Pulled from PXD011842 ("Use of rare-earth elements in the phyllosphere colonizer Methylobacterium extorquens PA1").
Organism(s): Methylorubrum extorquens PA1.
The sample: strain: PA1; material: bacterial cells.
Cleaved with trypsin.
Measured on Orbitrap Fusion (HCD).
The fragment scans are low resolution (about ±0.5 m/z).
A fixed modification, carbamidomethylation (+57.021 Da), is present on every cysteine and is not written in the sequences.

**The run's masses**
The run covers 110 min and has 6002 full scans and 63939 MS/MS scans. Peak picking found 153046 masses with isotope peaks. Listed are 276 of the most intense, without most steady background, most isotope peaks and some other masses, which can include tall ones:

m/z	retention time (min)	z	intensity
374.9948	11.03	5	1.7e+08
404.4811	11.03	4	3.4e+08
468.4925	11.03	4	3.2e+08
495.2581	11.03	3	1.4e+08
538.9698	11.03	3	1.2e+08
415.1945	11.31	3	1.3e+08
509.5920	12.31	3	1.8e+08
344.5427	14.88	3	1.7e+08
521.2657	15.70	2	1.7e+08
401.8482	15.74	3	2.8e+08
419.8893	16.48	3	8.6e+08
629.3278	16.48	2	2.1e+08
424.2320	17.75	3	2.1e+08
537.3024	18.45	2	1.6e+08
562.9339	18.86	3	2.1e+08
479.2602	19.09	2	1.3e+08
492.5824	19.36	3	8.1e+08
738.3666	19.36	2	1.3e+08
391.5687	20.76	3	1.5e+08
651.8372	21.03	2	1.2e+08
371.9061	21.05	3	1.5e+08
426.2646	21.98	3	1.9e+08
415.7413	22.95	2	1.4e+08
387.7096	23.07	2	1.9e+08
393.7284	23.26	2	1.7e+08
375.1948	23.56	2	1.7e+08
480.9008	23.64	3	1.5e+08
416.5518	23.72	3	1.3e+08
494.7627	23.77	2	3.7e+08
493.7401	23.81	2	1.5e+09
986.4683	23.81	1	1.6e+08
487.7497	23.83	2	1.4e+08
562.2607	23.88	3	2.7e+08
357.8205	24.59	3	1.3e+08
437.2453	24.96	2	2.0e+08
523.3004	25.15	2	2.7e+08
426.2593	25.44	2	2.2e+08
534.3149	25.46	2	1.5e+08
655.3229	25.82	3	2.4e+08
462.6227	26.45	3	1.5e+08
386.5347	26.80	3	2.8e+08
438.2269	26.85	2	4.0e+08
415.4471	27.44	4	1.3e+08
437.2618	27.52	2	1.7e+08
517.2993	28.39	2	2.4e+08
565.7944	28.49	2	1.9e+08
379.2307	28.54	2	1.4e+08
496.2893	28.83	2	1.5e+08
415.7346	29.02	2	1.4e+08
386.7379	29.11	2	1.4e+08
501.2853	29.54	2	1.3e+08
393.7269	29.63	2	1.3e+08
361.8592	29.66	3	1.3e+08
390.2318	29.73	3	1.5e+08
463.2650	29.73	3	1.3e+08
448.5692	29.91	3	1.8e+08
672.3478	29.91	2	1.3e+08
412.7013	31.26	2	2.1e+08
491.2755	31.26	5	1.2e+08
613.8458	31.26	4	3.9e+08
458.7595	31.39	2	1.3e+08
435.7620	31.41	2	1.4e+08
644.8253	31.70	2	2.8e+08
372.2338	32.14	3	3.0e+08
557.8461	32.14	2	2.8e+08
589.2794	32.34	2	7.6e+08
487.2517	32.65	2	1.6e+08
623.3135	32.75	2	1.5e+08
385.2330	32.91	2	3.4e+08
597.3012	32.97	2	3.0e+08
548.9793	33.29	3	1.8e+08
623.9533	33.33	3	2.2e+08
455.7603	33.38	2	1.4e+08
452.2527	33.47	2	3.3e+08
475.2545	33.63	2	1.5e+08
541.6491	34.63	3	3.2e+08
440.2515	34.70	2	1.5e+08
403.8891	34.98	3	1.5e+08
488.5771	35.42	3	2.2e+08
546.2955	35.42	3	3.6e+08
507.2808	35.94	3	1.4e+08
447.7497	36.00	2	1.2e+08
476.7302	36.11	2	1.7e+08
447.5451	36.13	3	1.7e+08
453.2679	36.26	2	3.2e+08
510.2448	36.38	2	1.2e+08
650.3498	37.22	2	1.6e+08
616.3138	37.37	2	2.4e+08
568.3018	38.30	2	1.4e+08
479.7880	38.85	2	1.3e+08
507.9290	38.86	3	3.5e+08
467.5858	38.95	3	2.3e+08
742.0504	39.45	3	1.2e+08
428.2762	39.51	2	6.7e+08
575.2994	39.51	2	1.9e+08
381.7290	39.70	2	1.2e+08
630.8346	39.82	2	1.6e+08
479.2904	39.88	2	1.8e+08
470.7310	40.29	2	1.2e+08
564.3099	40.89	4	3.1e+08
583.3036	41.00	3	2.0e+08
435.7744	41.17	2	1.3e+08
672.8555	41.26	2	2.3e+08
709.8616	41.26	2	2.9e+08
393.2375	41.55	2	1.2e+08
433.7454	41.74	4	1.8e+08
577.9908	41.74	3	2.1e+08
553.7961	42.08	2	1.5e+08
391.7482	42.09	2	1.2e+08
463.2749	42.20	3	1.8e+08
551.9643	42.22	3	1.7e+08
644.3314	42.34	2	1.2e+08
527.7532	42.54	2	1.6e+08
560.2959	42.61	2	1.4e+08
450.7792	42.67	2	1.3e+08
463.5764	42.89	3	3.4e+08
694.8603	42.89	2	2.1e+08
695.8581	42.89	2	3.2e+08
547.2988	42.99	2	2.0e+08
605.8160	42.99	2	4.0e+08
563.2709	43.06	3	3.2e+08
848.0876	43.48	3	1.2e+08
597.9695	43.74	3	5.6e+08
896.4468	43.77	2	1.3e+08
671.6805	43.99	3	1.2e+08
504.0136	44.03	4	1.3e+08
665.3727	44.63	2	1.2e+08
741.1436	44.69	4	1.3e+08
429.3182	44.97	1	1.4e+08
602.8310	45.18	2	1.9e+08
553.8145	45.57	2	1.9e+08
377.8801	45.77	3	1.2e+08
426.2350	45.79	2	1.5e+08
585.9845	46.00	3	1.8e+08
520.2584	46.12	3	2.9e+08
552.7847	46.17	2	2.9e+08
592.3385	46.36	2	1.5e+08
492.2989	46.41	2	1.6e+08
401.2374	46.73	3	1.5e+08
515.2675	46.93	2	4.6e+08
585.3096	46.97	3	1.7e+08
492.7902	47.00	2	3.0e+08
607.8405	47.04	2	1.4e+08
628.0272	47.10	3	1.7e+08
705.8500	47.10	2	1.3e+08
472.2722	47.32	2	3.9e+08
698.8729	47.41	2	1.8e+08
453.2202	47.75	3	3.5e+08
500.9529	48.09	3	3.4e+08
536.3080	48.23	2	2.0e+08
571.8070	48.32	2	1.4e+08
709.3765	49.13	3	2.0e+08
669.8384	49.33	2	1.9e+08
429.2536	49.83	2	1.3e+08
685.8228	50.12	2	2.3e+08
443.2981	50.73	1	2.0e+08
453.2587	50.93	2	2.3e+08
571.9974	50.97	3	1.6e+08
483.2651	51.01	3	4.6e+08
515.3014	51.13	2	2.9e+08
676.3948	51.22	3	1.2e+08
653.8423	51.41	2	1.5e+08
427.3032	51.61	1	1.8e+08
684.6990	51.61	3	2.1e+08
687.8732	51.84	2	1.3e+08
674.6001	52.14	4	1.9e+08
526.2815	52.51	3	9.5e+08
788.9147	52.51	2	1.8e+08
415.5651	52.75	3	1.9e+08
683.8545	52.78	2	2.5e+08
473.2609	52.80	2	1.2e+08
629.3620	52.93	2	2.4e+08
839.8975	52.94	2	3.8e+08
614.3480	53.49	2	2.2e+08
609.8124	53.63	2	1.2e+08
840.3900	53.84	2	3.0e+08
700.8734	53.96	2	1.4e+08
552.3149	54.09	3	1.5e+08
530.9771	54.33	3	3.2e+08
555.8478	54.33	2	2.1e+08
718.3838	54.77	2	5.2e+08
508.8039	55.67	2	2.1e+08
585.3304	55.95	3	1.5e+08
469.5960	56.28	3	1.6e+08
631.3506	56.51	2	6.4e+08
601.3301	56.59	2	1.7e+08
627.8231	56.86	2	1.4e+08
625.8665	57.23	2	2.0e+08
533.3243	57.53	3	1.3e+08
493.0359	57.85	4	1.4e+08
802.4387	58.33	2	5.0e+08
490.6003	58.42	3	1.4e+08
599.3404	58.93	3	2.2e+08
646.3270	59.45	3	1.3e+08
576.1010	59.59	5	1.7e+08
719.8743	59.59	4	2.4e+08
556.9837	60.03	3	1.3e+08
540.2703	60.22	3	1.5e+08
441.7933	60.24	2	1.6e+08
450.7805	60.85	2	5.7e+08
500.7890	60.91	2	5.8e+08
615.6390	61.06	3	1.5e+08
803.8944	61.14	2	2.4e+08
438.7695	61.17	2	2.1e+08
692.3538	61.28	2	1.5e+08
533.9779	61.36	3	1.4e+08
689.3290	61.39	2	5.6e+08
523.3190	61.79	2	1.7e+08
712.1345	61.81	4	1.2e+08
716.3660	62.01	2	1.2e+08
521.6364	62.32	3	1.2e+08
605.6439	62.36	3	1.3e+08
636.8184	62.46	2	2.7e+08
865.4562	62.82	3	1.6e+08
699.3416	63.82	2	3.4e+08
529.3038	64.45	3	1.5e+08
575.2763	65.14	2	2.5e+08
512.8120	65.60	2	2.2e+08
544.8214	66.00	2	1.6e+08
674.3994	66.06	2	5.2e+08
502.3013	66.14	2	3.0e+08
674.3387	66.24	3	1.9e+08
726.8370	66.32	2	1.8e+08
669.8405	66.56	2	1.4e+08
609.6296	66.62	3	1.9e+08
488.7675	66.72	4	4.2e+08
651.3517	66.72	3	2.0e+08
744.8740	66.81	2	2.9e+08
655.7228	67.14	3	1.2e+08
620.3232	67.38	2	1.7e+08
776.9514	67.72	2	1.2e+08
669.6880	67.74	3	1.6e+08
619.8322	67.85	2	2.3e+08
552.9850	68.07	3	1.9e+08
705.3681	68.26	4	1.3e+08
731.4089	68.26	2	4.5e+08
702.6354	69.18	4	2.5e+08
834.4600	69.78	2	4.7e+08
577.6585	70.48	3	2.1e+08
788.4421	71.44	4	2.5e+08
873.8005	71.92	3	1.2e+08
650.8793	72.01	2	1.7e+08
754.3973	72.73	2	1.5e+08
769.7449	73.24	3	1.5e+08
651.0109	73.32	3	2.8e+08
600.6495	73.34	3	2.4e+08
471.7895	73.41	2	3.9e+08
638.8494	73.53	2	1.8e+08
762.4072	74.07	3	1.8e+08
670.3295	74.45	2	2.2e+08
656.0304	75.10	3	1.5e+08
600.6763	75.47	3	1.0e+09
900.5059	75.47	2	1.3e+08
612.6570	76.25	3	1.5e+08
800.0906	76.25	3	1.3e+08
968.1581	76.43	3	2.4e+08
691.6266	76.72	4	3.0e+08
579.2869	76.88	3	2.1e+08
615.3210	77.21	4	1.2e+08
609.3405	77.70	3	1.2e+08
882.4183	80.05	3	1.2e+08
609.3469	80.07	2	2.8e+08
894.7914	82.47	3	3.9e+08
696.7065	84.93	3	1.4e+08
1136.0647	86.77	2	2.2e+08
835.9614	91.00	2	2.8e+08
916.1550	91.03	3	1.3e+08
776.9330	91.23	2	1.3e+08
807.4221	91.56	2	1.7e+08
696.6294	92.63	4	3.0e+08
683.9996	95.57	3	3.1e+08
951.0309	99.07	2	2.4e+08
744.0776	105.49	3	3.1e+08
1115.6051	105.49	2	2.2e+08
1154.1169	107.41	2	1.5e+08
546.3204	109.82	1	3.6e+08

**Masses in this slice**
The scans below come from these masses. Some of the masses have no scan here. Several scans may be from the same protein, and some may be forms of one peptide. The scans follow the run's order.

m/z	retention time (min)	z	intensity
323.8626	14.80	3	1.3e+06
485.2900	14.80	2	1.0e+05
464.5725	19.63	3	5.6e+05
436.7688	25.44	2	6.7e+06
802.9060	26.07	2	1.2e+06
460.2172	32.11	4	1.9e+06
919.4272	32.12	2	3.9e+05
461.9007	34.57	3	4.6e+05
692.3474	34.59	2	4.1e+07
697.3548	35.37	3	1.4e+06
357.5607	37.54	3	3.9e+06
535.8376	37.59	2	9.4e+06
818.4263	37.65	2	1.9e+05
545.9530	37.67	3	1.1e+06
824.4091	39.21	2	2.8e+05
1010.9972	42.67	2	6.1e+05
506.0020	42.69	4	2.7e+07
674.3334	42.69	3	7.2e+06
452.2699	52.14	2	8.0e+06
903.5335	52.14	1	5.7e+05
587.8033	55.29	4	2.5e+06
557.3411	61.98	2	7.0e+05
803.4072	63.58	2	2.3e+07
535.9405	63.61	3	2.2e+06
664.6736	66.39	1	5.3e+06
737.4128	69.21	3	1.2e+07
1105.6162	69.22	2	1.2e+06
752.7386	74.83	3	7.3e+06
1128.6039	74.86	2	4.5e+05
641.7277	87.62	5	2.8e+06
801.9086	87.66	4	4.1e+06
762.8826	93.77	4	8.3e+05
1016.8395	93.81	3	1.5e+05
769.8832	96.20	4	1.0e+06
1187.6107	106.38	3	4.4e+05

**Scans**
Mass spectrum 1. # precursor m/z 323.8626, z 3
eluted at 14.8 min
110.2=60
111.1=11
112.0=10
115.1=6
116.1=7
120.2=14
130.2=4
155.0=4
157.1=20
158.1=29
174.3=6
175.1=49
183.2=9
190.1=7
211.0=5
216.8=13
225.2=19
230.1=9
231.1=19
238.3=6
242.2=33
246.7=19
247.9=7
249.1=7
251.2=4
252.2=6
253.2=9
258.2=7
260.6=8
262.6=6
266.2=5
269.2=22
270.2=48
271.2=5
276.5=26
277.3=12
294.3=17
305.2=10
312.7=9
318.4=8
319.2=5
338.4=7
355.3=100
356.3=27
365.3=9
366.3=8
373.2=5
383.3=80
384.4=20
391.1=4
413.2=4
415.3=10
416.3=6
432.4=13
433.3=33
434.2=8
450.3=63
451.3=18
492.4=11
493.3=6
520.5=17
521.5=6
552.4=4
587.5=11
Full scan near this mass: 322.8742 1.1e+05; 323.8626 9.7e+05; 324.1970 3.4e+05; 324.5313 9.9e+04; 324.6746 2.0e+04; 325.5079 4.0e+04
Assignment: RLLHQFR
Certainty: 95%
Other contenders: none in contention
Peaks accounted for: y1 at 175.1; y3 at 450.3; y4 at 587.5; y4(2+) at 294.3; b2 at 270.2; b3 at 383.3; b4 at 520.5; y1-18 at 157.1; y1-17 at 158.1; y2-17 at 305.2; b2-17 at 253.2; b3-18 at 365.3; a2 at 242.2; a3 at 355.3; Imm-H at 110.2; Imm-F at 120.2; b3 M+1 at 384.4; y3 M+1 at 451.3; b4 M+1 at 521.5

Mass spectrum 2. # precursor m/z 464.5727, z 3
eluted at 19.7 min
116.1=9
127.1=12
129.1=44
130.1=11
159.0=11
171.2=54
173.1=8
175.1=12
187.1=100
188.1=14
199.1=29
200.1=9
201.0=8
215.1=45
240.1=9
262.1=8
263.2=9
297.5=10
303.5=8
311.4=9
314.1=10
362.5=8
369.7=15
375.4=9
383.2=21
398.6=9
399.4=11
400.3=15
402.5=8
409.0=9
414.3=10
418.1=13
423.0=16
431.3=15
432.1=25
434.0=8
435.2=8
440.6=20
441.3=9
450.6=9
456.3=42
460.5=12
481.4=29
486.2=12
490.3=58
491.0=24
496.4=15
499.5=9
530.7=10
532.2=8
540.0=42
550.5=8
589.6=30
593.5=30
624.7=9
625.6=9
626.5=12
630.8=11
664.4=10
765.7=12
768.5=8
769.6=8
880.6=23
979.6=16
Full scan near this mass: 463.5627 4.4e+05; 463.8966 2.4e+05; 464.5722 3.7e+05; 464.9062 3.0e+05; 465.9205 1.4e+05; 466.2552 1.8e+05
Assignment: DVVVVDTAHGHSR
Certainty: 99%
Other contenders: none in contention
Peaks accounted for: y1 at 175.1; y2 at 262.1; y3 at 399.4; y4 at 456.3; y5 at 593.5; y5(2+) at 297.5; y6 at 664.4; y7 at 765.7; y7(2+) at 383.2; y8 at 880.6; y9 at 979.6; y9(2+) at 490.3; y10(2+) at 540.0; y11(2+) at 589.6; b2 at 215.1; b8(2+) at 400.3; a2 at 187.1

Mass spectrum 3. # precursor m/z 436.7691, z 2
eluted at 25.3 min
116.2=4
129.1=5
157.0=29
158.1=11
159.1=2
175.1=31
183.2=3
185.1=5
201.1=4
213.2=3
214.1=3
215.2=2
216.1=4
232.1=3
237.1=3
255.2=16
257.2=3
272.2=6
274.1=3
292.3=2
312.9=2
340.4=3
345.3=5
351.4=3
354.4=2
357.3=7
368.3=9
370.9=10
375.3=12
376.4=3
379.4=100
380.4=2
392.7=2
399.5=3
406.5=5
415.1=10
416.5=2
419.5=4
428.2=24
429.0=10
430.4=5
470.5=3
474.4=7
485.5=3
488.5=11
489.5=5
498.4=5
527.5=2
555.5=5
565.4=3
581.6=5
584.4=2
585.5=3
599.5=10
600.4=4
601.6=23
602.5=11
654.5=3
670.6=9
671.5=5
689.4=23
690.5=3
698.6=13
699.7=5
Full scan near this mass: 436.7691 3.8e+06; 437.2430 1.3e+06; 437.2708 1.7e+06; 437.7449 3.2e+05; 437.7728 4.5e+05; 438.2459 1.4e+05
Assignment: DRLITVR
Certainty: 98%
Other contenders: none in contention
Peaks accounted for: y1 at 175.1; y3 at 375.3; y4 at 488.5; y5 at 601.6; y6(2+) at 379.4; b2 at 272.2; b4 at 498.4; b5 at 599.5; b6 at 698.6; b2-17 at 255.2; b3-17 at 368.3; a6 at 670.6; prec-18(2+) at 428.2; y3 M+1 at 376.4; y4 M+1 at 489.5; b5 M+1 at 600.4; y5 M+1 at 602.5; b6 M+1 at 699.7

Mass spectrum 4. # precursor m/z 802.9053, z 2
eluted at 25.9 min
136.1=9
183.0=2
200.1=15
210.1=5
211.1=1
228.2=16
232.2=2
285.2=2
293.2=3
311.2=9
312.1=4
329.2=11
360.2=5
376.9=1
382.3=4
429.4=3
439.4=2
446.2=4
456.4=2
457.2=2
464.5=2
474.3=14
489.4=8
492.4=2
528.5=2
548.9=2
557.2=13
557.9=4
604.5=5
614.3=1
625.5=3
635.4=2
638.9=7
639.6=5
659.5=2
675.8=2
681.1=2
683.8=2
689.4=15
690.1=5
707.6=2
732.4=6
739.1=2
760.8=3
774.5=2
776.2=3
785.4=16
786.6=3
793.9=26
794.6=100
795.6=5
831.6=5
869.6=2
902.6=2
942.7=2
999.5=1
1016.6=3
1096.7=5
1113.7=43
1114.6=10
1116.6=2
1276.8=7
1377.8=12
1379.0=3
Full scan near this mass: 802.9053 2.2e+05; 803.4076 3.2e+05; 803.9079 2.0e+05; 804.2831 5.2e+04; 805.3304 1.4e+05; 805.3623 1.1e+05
Assignment: QVTYPNAVKDEQGR
Certainty: 99%
Other contenders: none in contention
Peaks accounted for: y2 at 232.2; y3 at 360.2; y4 at 489.4; y5 at 604.5; y6 at 732.4; y7 at 831.6; y8 at 902.6; y9 at 1016.6; y10 at 1113.7; y10(2+) at 557.2; y11 at 1276.8; y11(2+) at 638.9; y12 at 1377.8; y12(2+) at 689.4; y13(2+) at 739.1; b2 at 228.2; b3 at 329.2; b4 at 492.4; b7 at 774.5; y10-17 at 1096.7; b2-18 at 210.1; b3-18 at 311.2; b4-18 at 474.3; a2 at 200.1; prec-18(2+) at 793.9; Imm-Y at 136.1; y10 M+1 at 1114.6; y12 M+1 at 1379.0

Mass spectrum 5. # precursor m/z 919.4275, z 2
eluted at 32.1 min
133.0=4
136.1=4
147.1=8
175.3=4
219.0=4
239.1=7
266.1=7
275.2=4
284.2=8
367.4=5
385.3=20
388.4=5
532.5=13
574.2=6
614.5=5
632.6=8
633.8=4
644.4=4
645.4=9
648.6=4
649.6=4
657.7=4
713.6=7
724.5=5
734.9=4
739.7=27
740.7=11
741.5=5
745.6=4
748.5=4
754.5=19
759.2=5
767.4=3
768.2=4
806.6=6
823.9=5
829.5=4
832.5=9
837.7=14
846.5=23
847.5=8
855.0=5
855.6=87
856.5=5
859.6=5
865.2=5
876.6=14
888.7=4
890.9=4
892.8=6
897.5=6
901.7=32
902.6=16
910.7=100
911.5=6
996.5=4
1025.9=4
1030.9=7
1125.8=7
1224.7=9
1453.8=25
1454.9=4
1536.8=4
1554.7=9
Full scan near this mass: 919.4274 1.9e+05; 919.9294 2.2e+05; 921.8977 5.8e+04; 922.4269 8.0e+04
Assignment: GSADRYFQAEVNDTHK
Certainty: 99%
Other contenders: none in contention
Peaks accounted for: y1 at 147.1; y2 at 284.2; y3 at 385.3; y5 at 614.5; y6 at 713.6; y12(2+) at 754.5; y15(2+) at 890.9; b9 at 996.5; b11 at 1224.7; b13 at 1453.8; b14 at 1554.7; b15(2+) at 846.5; y2-18 at 266.1; y3-18 at 367.4; b6-18 at 632.6; b14-18 at 1536.8; a8 at 897.5; prec-18(2+) at 910.7; Imm-Y at 136.1; b13 M+1 at 1454.9

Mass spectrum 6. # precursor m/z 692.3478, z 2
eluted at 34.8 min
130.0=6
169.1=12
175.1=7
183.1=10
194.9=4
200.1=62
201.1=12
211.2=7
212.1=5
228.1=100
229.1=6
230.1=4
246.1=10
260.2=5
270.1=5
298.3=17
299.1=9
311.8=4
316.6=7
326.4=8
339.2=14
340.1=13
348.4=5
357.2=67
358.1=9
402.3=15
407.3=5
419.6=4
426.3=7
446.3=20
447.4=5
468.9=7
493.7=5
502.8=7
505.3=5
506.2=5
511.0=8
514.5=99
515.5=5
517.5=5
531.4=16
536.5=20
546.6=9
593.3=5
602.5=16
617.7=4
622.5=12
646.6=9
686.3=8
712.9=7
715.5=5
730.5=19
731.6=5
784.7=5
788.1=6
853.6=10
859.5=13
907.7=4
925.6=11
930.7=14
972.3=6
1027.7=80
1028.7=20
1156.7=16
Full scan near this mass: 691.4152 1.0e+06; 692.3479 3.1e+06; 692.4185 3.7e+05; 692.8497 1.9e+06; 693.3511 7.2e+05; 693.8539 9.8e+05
Assignment: NLEPAEQAEQVR
Certainty: 99%
Other contenders: none in contention
Peaks accounted for: y1 at 175.1; y3 at 402.3; y4 at 531.4; y5 at 602.5; y6 at 730.5; y7 at 859.5; y8 at 930.7; y9 at 1027.7; y9(2+) at 514.5; y10 at 1156.7; b2 at 228.1; b3 at 357.2; b8 at 853.6; b2-17 at 211.2; b3-18 at 339.2; a2 at 200.1; a4 at 426.3; b3 M+1 at 358.1; y6 M+1 at 731.6; y9 M+1 at 1028.7

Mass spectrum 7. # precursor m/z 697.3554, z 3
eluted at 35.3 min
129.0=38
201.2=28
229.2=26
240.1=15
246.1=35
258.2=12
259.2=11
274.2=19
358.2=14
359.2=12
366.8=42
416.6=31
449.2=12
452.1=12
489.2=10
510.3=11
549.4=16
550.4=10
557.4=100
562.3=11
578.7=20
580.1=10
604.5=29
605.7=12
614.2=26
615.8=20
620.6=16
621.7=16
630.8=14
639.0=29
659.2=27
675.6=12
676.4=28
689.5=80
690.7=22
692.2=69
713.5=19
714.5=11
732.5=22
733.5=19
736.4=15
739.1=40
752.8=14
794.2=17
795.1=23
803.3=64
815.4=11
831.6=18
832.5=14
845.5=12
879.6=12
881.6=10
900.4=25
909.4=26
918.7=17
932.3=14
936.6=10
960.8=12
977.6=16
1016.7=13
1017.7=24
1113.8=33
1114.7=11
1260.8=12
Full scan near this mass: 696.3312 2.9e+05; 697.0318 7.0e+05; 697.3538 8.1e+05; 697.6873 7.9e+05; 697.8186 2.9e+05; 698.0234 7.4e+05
Compared with scan 4, the neutral mass is about 485.25 Da heavier. Shared peaks include scan 4's y6, y7, y9, y10, y10(2+), y11(2+), y12(2+) and y13(2+). Shifted by that mass: scan 4's b2 to 713.5 (b6 here), b4 to 977.6 (b8 here).
Assignment: DIEKQVTYPNAVKDEQGR
Certainty: 99%
Other contenders: none in contention
Peaks accounted for: y5 at 604.5; y6 at 732.5; y6(2+) at 366.8; y7 at 831.6; y7(2+) at 416.6; y8(2+) at 452.1; y9 at 1016.7; y10 at 1113.8; y10(2+) at 557.4; y11(2+) at 639.0; y12(2+) at 689.5; y13(2+) at 739.1; y14(2+) at 803.3; y15(3+) at 578.7; b2 at 229.2; b3 at 358.2; b6 at 713.5; b8 at 977.6; a2 at 201.2; y4 or b8(2+) at 489.2; y16(3+) or b11-18(2+) at 621.7; b6 M+1 at 714.5; y10 M+1 at 1114.7

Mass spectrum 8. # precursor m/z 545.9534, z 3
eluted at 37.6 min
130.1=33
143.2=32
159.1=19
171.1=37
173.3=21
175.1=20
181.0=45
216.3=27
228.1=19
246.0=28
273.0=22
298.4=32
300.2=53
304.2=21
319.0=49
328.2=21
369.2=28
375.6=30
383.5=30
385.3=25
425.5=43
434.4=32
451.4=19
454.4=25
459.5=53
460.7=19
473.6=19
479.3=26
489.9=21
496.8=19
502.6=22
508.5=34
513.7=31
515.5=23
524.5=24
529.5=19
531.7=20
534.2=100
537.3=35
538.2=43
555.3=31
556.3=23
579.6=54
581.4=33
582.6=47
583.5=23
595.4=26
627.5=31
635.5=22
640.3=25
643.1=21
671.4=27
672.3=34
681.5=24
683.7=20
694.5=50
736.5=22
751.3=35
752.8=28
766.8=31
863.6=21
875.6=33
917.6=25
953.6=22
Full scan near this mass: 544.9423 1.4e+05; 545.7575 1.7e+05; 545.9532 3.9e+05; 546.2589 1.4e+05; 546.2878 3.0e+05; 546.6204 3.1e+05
Assignment: LRVAAATTTGDAGFER
Certainty: 99%
Other contenders: none in contention
Peaks accounted for: y1 at 175.1; y2 at 304.2; y3 at 451.4; y4 at 508.5; y5 at 579.6; y6 at 694.5; y7 at 751.3; y9 at 953.6; b6 at 582.6; b7 at 683.7; b11(2+) at 529.5; b6 M+1 at 583.5

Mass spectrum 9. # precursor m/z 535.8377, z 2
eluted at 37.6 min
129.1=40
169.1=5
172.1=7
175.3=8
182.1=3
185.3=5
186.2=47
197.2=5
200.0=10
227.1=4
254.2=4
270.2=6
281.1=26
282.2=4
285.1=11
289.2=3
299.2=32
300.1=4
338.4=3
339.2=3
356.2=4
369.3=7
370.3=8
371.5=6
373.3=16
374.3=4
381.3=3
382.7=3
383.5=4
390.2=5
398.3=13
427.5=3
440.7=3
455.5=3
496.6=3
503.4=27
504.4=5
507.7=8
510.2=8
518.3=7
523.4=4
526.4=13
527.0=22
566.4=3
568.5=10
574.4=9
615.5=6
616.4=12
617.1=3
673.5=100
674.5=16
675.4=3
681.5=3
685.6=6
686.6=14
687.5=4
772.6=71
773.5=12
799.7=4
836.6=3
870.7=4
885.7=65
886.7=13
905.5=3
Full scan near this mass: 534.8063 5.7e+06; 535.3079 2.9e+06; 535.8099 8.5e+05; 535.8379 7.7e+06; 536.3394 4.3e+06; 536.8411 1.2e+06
Assignment: GKLVGILTNR
Certainty: 99%
Other contenders: none in contention
Peaks accounted for: y1 at 175.3; y2 at 289.2; y3 at 390.2; y4 at 503.4; y5 at 616.4; y6 at 673.5; y7 at 772.6; y8 at 885.7; y9(2+) at 507.7; b2 at 186.2; b3 at 299.2; b4 at 398.3; b5 at 455.5; b6 at 568.5; b6(2+) at 285.1; b7 at 681.5; y3-17 at 373.3; b2-17 at 169.1; b3-18 at 281.1; b4-17 at 381.3; a4 at 370.3; prec-18(2+) at 527.0; y3-17 M+1 at 374.3; y4 M+1 at 504.4; y6 M+1 at 674.5; y7 M+1 at 773.5; y8 M+1 at 886.7

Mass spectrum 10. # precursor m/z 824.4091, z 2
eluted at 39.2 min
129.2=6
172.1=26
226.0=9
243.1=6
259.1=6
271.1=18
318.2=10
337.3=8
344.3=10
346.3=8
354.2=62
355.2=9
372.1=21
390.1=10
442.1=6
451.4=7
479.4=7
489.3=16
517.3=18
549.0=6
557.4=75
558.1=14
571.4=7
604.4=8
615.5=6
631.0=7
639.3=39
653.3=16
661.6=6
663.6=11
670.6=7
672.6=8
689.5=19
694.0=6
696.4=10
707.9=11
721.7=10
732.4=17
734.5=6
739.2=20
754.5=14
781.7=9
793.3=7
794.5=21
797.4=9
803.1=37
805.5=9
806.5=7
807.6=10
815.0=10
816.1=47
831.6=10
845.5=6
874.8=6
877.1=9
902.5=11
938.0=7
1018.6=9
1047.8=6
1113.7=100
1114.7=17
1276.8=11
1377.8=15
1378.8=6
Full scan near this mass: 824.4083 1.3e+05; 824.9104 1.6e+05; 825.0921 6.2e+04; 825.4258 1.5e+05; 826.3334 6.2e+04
Compared with scan 4, the neutral mass is about 43.01 Da heavier. Recurring here: that scan's y8, y10, y10(2+), y11, y11(2+), y12, y12(2+) and y13(2+). Shifted by that mass: that scan's b2 to 271.1, b3 to 372.1.
Assignment: [Carbamyl]-QVTYPNAVKDEQGR
Certainty: 90%
Other contenders: none in contention
Peaks accounted for: y4 at 489.3; y6 at 732.4; y7 at 831.6; y8 at 902.5; y10 at 1113.7; y10(2+) at 557.4; y11 at 1276.8; y11(2+) at 639.3; y12 at 1377.8; y12(2+) at 689.5; y13(2+) at 739.2; b1 at 172.1; b2 at 271.1; b3 at 372.1; b3-18 at 354.2; b4-18 at 517.3; b5-17 at 615.5; a2 at 243.1; a3 at 344.3; y5 or a5 at 604.4; y10 M+1 at 1114.7; y12 M+1 at 1378.8

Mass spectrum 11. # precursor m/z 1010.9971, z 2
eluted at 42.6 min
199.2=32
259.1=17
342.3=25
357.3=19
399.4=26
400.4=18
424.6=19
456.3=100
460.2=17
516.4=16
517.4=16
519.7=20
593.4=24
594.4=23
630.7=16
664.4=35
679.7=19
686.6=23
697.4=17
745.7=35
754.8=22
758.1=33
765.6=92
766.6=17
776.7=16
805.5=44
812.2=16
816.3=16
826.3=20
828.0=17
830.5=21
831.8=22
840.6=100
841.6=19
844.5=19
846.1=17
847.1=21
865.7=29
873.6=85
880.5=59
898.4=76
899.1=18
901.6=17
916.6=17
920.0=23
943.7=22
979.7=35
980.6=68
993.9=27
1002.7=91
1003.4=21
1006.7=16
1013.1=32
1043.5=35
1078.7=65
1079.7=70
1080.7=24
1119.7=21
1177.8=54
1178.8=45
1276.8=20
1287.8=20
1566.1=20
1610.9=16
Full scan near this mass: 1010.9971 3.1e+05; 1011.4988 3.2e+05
Against scan 2, this peptide measures about 629.28 Da heavier. Recurring here: scan 2's y3, y4, y5, y6, y7, y8 and y9. Shifted by that mass: that scan's b2 to 844.5 (b8 here).
Assignment: LIDAGCDVVVVDTAHGHSR
Certainty: 99%
Other contenders: none in contention
Peaks accounted for: y3 at 399.4; y4 at 456.3; y5 at 593.4; y6 at 664.4; y7 at 765.6; y8 at 880.5; y9 at 979.7; y10 at 1078.7; y11 at 1177.8; y12 at 1276.8; y14(2+) at 776.7; y16(2+) at 840.6; y17(2+) at 898.4; b3 at 342.3; b7 at 745.7; b8 at 844.5; b9 at 943.7; b16(2+) at 812.2; y7 M+1 at 766.6; y11 M+1 at 1178.8

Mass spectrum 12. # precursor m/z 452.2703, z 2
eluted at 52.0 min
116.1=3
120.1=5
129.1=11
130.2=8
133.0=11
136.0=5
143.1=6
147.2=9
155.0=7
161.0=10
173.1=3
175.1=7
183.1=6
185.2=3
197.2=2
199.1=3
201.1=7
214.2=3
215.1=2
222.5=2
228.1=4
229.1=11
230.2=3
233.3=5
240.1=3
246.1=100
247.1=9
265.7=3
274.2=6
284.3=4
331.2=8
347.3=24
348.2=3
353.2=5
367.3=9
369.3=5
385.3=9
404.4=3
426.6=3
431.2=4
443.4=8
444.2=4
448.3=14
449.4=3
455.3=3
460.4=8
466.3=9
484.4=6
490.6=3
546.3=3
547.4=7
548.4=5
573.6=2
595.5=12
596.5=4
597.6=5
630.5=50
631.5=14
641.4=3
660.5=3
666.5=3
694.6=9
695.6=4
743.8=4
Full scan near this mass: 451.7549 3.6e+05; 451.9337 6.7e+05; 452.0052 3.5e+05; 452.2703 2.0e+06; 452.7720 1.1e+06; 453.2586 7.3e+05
Assignment: CIGLITVK
Certainty: 99%
Other contenders: none in contention
Peaks accounted for: y1 at 147.2; y3 at 347.3; y4 at 460.4; y6 at 630.5; b2 at 274.2; b3 at 331.2; y1-18 at 129.1; a1 at 133.0; a2 or y2 at 246.1; y6 M+1 at 631.5

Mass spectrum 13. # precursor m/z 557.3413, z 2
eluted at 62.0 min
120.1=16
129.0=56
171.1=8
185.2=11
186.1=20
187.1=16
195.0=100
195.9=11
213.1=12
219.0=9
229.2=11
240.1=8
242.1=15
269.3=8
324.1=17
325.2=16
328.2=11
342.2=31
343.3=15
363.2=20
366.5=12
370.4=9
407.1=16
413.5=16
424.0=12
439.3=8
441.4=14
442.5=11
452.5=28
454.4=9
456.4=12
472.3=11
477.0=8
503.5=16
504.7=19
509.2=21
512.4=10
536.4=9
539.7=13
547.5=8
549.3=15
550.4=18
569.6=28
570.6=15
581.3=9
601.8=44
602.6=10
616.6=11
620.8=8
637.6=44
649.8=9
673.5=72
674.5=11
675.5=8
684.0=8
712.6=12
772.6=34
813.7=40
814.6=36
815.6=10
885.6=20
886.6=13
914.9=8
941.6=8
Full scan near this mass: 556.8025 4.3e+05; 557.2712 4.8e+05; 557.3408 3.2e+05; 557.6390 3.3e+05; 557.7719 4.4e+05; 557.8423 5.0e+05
Compared with scan 9, this peptide measures about 43.01 Da heavier. The peaks in common include scan 9's y4, y5, y6, y7 and y8. Moved by the same mass: scan 9's b2 to 229.2, b3 to 342.2, b4 to 441.4.
Assignment: [Carbamyl]-GKLVGILTNR
Certainty: 80%
Other contenders: something unlisted (confidence 20%)
Peaks accounted for: y4 at 503.5; y5 at 616.6; y6 at 673.5; y7 at 772.6; y8 at 885.6; b2 at 229.2; b3 at 342.2; b4 at 441.4; y6 M+1 at 674.5; y8 M+1 at 886.6

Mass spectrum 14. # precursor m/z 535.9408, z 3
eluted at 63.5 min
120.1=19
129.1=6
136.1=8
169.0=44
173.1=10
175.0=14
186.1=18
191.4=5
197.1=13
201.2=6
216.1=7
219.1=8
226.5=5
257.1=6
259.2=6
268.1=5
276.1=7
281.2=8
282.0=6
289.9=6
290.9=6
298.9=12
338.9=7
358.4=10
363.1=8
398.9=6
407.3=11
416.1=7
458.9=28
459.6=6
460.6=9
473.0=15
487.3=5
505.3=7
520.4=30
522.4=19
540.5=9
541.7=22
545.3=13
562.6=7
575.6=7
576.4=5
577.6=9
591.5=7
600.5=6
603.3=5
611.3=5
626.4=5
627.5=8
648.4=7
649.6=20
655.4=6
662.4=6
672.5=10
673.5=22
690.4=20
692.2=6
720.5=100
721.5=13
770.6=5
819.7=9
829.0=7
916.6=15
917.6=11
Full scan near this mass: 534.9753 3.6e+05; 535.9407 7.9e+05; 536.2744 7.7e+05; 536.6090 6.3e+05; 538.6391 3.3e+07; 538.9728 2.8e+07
Assignment: FATNAGQPVAELMTR
Certainty: 99%
Other contenders: none in contention
Peaks accounted for: y3 at 407.3; y4 at 520.4; y5 at 649.6; y6 at 720.5; y7 at 819.7; y8 at 916.6; y8(2+) at 458.9; b7 at 690.4; b12(2+) at 600.5; b5-18 at 487.3; b6-17 at 545.3; y6 M+1 at 721.5; y8 M+1 at 917.6

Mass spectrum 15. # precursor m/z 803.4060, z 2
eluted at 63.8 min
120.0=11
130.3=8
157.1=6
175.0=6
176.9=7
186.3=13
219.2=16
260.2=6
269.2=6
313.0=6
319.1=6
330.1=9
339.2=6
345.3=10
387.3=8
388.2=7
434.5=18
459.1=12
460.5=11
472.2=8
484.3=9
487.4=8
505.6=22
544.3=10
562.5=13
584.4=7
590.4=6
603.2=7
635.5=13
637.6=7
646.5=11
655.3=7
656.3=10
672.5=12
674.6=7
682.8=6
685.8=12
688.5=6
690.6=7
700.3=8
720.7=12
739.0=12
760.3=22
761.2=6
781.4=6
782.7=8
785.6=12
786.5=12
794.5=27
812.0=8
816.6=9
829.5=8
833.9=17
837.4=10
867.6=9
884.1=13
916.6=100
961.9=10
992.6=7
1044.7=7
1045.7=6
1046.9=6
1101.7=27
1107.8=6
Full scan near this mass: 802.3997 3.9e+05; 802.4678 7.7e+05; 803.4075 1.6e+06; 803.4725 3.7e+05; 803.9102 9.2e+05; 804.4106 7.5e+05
The same neutral mass as scan 14, at another charge and at about the same time. Shared peaks include scan 14's b7, y6, y8 and y8(2+).
Assignment: FATNAGQPVAELMTR
Certainty: 99%
Other contenders: none in contention
Peaks accounted for: y6 at 720.7; y8 at 916.6; y8(2+) at 459.1; y9 at 1044.7; y10 at 1101.7; b2 at 219.2; b4 at 434.5; b5 at 505.6; b6 at 562.5; b7 at 690.6; b5-18 at 487.4; b6-18 at 544.3; b7-18 at 672.5; prec-18(2+) at 794.5

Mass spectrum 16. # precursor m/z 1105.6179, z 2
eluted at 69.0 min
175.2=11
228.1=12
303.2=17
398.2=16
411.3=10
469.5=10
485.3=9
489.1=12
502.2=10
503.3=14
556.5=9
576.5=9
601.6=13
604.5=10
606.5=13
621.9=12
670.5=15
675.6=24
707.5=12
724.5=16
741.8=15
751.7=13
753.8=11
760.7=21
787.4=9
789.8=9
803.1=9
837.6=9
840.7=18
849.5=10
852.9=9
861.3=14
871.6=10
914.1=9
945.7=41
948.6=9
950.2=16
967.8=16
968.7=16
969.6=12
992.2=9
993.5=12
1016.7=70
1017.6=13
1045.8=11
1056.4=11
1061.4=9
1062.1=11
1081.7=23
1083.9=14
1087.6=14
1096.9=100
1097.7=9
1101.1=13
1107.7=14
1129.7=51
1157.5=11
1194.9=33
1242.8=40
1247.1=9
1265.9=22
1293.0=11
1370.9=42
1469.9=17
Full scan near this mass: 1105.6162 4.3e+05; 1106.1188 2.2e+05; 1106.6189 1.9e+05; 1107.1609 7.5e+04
Assignment: VKQLSNAVQIIAGNVATAEGAR
Certainty: 99%
Other contenders: none in contention
Peaks accounted for: y1 at 175.2; y3 at 303.2; y5 at 503.3; y6 at 604.5; y7 at 675.6; y10 at 945.7; y11 at 1016.7; y12 at 1129.7; y13 at 1242.8; y14 at 1370.9; y15 at 1469.9; y20(2+) at 992.2; y21(2+) at 1056.4; b4 at 469.5; b5 at 556.5; b6 at 670.5; b8 at 840.7; b9 at 968.7; b10 at 1081.7; b11 at 1194.9; b12 at 1265.9; b7-17 at 724.5; y9-17 or y18(2+) at 871.6; prec-18(2+) at 1096.9; b9 M+1 at 969.6; y11 M+1 at 1017.6

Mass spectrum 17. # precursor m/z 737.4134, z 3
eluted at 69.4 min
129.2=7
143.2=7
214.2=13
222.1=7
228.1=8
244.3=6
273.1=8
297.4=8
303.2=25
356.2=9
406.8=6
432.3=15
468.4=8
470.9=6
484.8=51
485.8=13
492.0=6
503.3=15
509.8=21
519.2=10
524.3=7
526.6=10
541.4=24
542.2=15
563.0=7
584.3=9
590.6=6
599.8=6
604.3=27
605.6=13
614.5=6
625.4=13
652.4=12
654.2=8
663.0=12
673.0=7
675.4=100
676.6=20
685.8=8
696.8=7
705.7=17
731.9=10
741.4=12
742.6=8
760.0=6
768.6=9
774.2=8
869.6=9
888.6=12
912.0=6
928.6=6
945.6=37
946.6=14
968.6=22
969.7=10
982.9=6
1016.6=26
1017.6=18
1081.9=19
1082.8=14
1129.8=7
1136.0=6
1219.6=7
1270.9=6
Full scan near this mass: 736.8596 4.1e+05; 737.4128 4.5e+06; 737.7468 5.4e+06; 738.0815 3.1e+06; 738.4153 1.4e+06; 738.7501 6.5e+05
Same neutral mass as scan 16, at another charge and at about the same time. Shared peaks include that scan's b9, y3, y5, y6, y7, y10, y11 and y12.
Assignment: VKQLSNAVQIIAGNVATAEGAR
Certainty: 99%
Other contenders: none in contention
Peaks accounted for: y3 at 303.2; y4 at 432.3; y5 at 503.3; y6 at 604.3; y7 at 675.4; y9 at 888.6; y10 at 945.6; y11 at 1016.6; y12 at 1129.8; b3 at 356.2; b7 at 741.4; b9 at 968.6; b9(2+) at 484.8; b10(2+) at 541.4; b15(2+) at 768.6; b6-18 at 652.4; b2 or y2-18 at 228.1; y7 M+1 at 676.6; y10 M+1 at 946.6; b9 M+1 at 969.7; y11 M+1 at 1017.6

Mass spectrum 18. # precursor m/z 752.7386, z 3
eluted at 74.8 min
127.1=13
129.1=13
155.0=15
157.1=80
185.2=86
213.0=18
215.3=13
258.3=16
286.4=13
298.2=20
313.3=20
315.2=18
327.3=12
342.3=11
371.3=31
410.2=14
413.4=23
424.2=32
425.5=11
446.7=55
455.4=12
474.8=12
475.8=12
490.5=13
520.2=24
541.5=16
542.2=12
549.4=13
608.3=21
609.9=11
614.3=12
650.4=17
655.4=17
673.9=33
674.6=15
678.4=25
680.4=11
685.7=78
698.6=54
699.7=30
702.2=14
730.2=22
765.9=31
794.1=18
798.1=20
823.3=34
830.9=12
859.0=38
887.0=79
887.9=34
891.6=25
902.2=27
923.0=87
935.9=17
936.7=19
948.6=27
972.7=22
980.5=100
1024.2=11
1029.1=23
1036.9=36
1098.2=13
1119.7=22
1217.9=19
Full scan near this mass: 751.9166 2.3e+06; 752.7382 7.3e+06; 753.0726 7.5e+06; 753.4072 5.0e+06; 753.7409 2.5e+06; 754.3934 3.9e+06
Assignment: ALIDAGADAIKVGIGPGSICTTR
Certainty: 99%
Other contenders: none in contention
Peaks accounted for: y5 at 650.4; y8 at 891.6; y9 at 948.6; y9(2+) at 474.8; y12 at 1217.9; y14(2+) at 730.2; y15(2+) at 765.9; y16(2+) at 823.3; y16(3+) at 549.4; y18(2+) at 887.0; y20(2+) at 980.5; y21(2+) at 1036.9; b2 at 185.2; b3 at 298.2; b4 at 413.4; b6 at 541.5; y2-18 at 258.3; b15-18(2+) at 674.6; a2 or y1-18 at 157.1; b11(2+) or y4-17 at 520.2

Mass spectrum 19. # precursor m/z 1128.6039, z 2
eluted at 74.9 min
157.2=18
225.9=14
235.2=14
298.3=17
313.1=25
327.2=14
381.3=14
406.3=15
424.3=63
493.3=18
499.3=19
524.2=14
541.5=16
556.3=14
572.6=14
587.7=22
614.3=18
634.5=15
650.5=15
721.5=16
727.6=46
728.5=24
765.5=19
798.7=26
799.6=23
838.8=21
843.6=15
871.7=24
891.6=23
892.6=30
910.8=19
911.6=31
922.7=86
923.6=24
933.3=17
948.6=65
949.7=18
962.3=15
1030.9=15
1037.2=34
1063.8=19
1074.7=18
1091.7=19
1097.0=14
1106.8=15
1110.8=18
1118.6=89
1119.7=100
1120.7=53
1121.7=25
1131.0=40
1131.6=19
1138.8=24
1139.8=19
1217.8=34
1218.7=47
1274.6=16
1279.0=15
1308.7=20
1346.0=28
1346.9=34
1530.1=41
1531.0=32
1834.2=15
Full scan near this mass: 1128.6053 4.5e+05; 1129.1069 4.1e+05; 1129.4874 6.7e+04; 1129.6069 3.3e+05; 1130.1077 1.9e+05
The same neutral mass as scan 18, at another charge and at about the same time. Shared peaks include that scan's b3, b6, y5, y8, y9, y12 and y15(2+).
Assignment: ALIDAGADAIKVGIGPGSICTTR
Certainty: 99%
Other contenders: none in contention
Peaks accounted for: y5 at 650.5; y8 at 891.6; y9 at 948.6; y11 at 1118.6; y12 at 1217.8; y13 at 1346.0; y15 at 1530.1; y15(2+) at 765.5; y19(2+) at 922.7; b3 at 298.3; b6 at 541.5; b8 at 727.6; b9 at 798.7; b10 at 911.6; b12 at 1138.8; b14 at 1308.7; a12 at 1110.8; a2 or y1-18 at 157.2; prec-18(2+) at 1119.7; b8 M+1 at 728.5; y9 M+1 at 949.7; b12 M+1 at 1139.8; y15 M+1 at 1531.0

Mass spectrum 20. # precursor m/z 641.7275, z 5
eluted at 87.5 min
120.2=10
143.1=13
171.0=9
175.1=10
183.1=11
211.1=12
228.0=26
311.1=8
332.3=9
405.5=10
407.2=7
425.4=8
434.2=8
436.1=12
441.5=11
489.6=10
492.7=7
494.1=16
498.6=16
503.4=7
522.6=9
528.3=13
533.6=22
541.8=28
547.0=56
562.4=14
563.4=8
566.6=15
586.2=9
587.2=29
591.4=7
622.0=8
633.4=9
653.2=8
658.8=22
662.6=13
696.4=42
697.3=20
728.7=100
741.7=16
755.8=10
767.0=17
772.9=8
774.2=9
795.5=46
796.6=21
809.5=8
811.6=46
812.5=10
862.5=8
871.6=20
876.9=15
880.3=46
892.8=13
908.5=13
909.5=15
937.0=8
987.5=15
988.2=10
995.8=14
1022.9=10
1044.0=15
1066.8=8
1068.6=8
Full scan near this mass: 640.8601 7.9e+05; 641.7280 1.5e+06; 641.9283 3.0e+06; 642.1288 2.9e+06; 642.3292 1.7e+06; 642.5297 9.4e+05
Assignment: KYESGMVLNPITIHPDETLADAFEVMKR
Certainty: 99%
Other contenders: none in contention
Peaks accounted for: y1 at 175.1; y3 at 434.2; y4 at 533.6; y5 at 662.6; y6 at 809.5; y6(2+) at 405.5; y8 at 995.8; y8(2+) at 498.6; y9 at 1066.8; y14(2+) at 811.6; y15(2+) at 880.3; y15(3+) at 587.2; y17(2+) at 987.5; y18(2+) at 1044.0; y19(3+) at 728.7; b6 at 696.4; b7 at 795.5; b8 at 908.5; Imm-F at 120.2; b6 M+1 at 697.3; b7 M+1 at 796.6

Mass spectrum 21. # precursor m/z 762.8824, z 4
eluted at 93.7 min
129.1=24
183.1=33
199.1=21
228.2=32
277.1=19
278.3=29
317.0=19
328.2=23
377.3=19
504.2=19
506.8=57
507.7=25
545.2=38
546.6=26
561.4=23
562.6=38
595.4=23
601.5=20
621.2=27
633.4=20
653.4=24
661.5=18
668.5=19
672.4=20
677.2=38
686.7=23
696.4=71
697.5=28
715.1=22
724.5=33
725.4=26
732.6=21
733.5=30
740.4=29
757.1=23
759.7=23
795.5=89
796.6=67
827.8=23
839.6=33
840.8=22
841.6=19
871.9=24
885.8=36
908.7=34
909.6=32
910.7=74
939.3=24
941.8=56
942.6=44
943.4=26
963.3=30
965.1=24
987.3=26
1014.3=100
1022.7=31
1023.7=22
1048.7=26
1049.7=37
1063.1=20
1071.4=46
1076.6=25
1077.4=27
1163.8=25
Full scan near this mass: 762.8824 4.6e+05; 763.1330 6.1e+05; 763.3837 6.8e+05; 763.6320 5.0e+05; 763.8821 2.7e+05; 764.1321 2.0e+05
Compared with scan 20, this peptide measures about 156.10 Da lighter. Shared peaks include scan 20's b6, b7 and b8. Shifted by that mass: that scan's y3 to 278.3 (y2 here), y4 to 377.3 (y3 here), y6 to 653.4 (y5 here), y8 to 839.6 (y7 here), y9 to 910.7 (y8 here).
Assignment: KYESGMVLNPITIHPDETLADAFEVMK
Certainty: 99%
Other contenders: none in contention
Peaks accounted for: y2 at 278.3; y3 at 377.3; y5 at 653.4; y6 at 724.5; y7 at 839.6; y8 at 910.7; y9 at 1023.7; y13(2+) at 733.5; y18(2+) at 1014.3; y19(2+) at 1071.4; b6 at 696.4; b7 at 795.5; b8 at 908.7; b9 at 1022.7; b15(3+) at 561.4; b17(2+) at 963.3; b13-18(2+) at 715.1; a6 at 668.5; b6 M+1 at 697.5

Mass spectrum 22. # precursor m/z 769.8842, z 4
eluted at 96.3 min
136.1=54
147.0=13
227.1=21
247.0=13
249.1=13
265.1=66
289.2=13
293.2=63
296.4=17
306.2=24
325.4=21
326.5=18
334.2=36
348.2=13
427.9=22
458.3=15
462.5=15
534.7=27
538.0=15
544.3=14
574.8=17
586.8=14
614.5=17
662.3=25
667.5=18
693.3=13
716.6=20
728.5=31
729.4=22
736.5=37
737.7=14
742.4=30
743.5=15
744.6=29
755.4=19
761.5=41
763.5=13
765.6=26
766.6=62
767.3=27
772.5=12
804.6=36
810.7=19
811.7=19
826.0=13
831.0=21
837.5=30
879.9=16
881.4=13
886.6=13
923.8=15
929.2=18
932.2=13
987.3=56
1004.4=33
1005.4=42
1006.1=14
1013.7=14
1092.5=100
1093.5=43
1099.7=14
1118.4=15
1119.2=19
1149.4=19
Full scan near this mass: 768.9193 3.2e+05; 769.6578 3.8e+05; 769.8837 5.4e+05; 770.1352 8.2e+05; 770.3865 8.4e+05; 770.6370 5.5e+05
Against scan 20, this peptide measures about 128.09 Da lighter. Shared peaks include that scan's y5, y14(2+), y15(2+) and y17(2+).
Assignment: YESGMVLNPITIHPDETLADAFEVMKR
Certainty: 90%
Other contenders: none in contention
Peaks accounted for: y5 at 662.3; y14(2+) at 811.7; y15(2+) at 879.9; y17(2+) at 987.3; y19(2+) at 1092.5; y20(2+) at 1149.4; y20(3+) at 766.6; y25(3+) at 929.2; b2 at 293.2; b18(2+) at 1006.1; a2 at 265.1; b13(2+) or y19(3+) at 728.5; prec-18(4+) at 765.6; Imm-Y at 136.1

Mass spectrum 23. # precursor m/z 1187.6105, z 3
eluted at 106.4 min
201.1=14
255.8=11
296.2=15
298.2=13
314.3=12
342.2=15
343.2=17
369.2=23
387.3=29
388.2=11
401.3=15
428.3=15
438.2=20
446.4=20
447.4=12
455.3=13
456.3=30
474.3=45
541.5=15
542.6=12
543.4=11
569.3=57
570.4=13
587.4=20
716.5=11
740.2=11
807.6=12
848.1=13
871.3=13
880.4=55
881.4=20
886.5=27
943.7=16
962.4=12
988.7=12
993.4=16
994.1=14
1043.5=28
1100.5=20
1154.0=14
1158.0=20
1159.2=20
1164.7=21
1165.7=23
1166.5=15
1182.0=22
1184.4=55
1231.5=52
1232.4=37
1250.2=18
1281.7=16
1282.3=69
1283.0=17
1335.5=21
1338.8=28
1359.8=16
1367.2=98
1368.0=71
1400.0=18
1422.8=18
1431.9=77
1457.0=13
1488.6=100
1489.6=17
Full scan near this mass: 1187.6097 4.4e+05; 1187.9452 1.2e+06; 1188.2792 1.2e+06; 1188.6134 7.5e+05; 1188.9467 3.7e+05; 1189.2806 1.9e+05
Assignment: ISADSIIEGLTFDDVLLRPAASSVM[Oxidation]PGEVDIASR
Certainty: 90%
Other contenders: none in contention
Peaks accounted for: y4 at 446.4; y9 at 943.7; y17(2+) at 880.4; y19(2+) at 993.4; y22(2+) at 1158.0; y23(2+) at 1231.5; y24(2+) at 1281.7; y26(2+) at 1367.2; b2 at 201.1; b4 at 387.3; b5 at 474.3; b6 at 587.4; b9 at 886.5; y4-18 at 428.3; b4-18 at 369.2; b5-18 at 456.3; b6-18 at 569.3; b11 or y21(2+) at 1100.5; prec-18(3+) at 1182.0; b6-18 M+1 at 570.4

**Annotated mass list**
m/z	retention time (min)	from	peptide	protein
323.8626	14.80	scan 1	RLLHQFR	guaB
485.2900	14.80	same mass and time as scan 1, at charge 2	RLLHQFR	guaB
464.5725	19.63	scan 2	DVVVVDTAHGHSR	guaB
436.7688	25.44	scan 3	DRLITVR	guaB
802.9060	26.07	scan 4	QVTYPNAVKDEQGR	guaB
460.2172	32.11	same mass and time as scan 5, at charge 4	GSADRYFQAEVNDTHK	guaB
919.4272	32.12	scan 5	GSADRYFQAEVNDTHK	guaB
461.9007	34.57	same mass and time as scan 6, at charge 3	NLEPAEQAEQVR	guaB
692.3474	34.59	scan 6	NLEPAEQAEQVR	guaB
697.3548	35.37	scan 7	DIEKQVTYPNAVKDEQGR	guaB
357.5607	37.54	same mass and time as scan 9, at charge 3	GKLVGILTNR	guaB
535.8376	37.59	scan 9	GKLVGILTNR	guaB
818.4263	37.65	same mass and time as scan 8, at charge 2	LRVAAATTTGDAGFER	guaB
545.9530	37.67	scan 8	LRVAAATTTGDAGFER	guaB
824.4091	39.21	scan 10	[Carbamyl]-QVTYPNAVKDEQGR	guaB
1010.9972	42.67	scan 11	LIDAGCDVVVVDTAHGHSR	guaB
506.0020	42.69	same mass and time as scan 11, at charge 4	LIDAGCDVVVVDTAHGHSR	guaB
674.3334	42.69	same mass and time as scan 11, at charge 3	LIDAGCDVVVVDTAHGHSR	guaB
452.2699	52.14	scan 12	CIGLITVK	guaB
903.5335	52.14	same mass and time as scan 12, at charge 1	CIGLITVK	guaB
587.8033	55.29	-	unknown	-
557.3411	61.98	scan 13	[Carbamyl]-GKLVGILTNR (uncertain)	guaB, if the peptide is right
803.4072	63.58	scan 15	FATNAGQPVAELMTR	guaB
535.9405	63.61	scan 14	FATNAGQPVAELMTR	guaB
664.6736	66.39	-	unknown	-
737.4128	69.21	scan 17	VKQLSNAVQIIAGNVATAEGAR	guaB
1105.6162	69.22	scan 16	VKQLSNAVQIIAGNVATAEGAR	guaB
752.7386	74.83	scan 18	ALIDAGADAIKVGIGPGSICTTR	guaB
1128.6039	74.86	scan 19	ALIDAGADAIKVGIGPGSICTTR	guaB
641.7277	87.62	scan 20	KYESGMVLNPITIHPDETLADAFEVMKR	guaB
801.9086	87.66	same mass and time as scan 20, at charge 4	KYESGMVLNPITIHPDETLADAFEVMKR	guaB
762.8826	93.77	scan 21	KYESGMVLNPITIHPDETLADAFEVMK	guaB
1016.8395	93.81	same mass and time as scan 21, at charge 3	KYESGMVLNPITIHPDETLADAFEVMK	guaB
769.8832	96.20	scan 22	YESGMVLNPITIHPDETLADAFEVMKR	guaB
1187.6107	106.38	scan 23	ISADSIIEGLTFDDVLLRPAASSVM[Oxidation]PGEVDIASR	guaB

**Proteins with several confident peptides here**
- Scans 1, 2, 3, 4, 5, 6, 7, 8, 9, 10, 11, 12, 14, 15, 16, 17, 18, 19, 20, 21, 22 and 23: 18 peptides of Inosine-5'-monophosphate dehydrogenase (guaB, A0A1S1P243, Methylorubrum extorquens). These scans cover residues 4-37, 77-88, 92-119, 137-146, 150-171, 181-187, 200-241, 245-263, 272-316 and 405-420 of its 496 residues. Scan 13 may belong here too.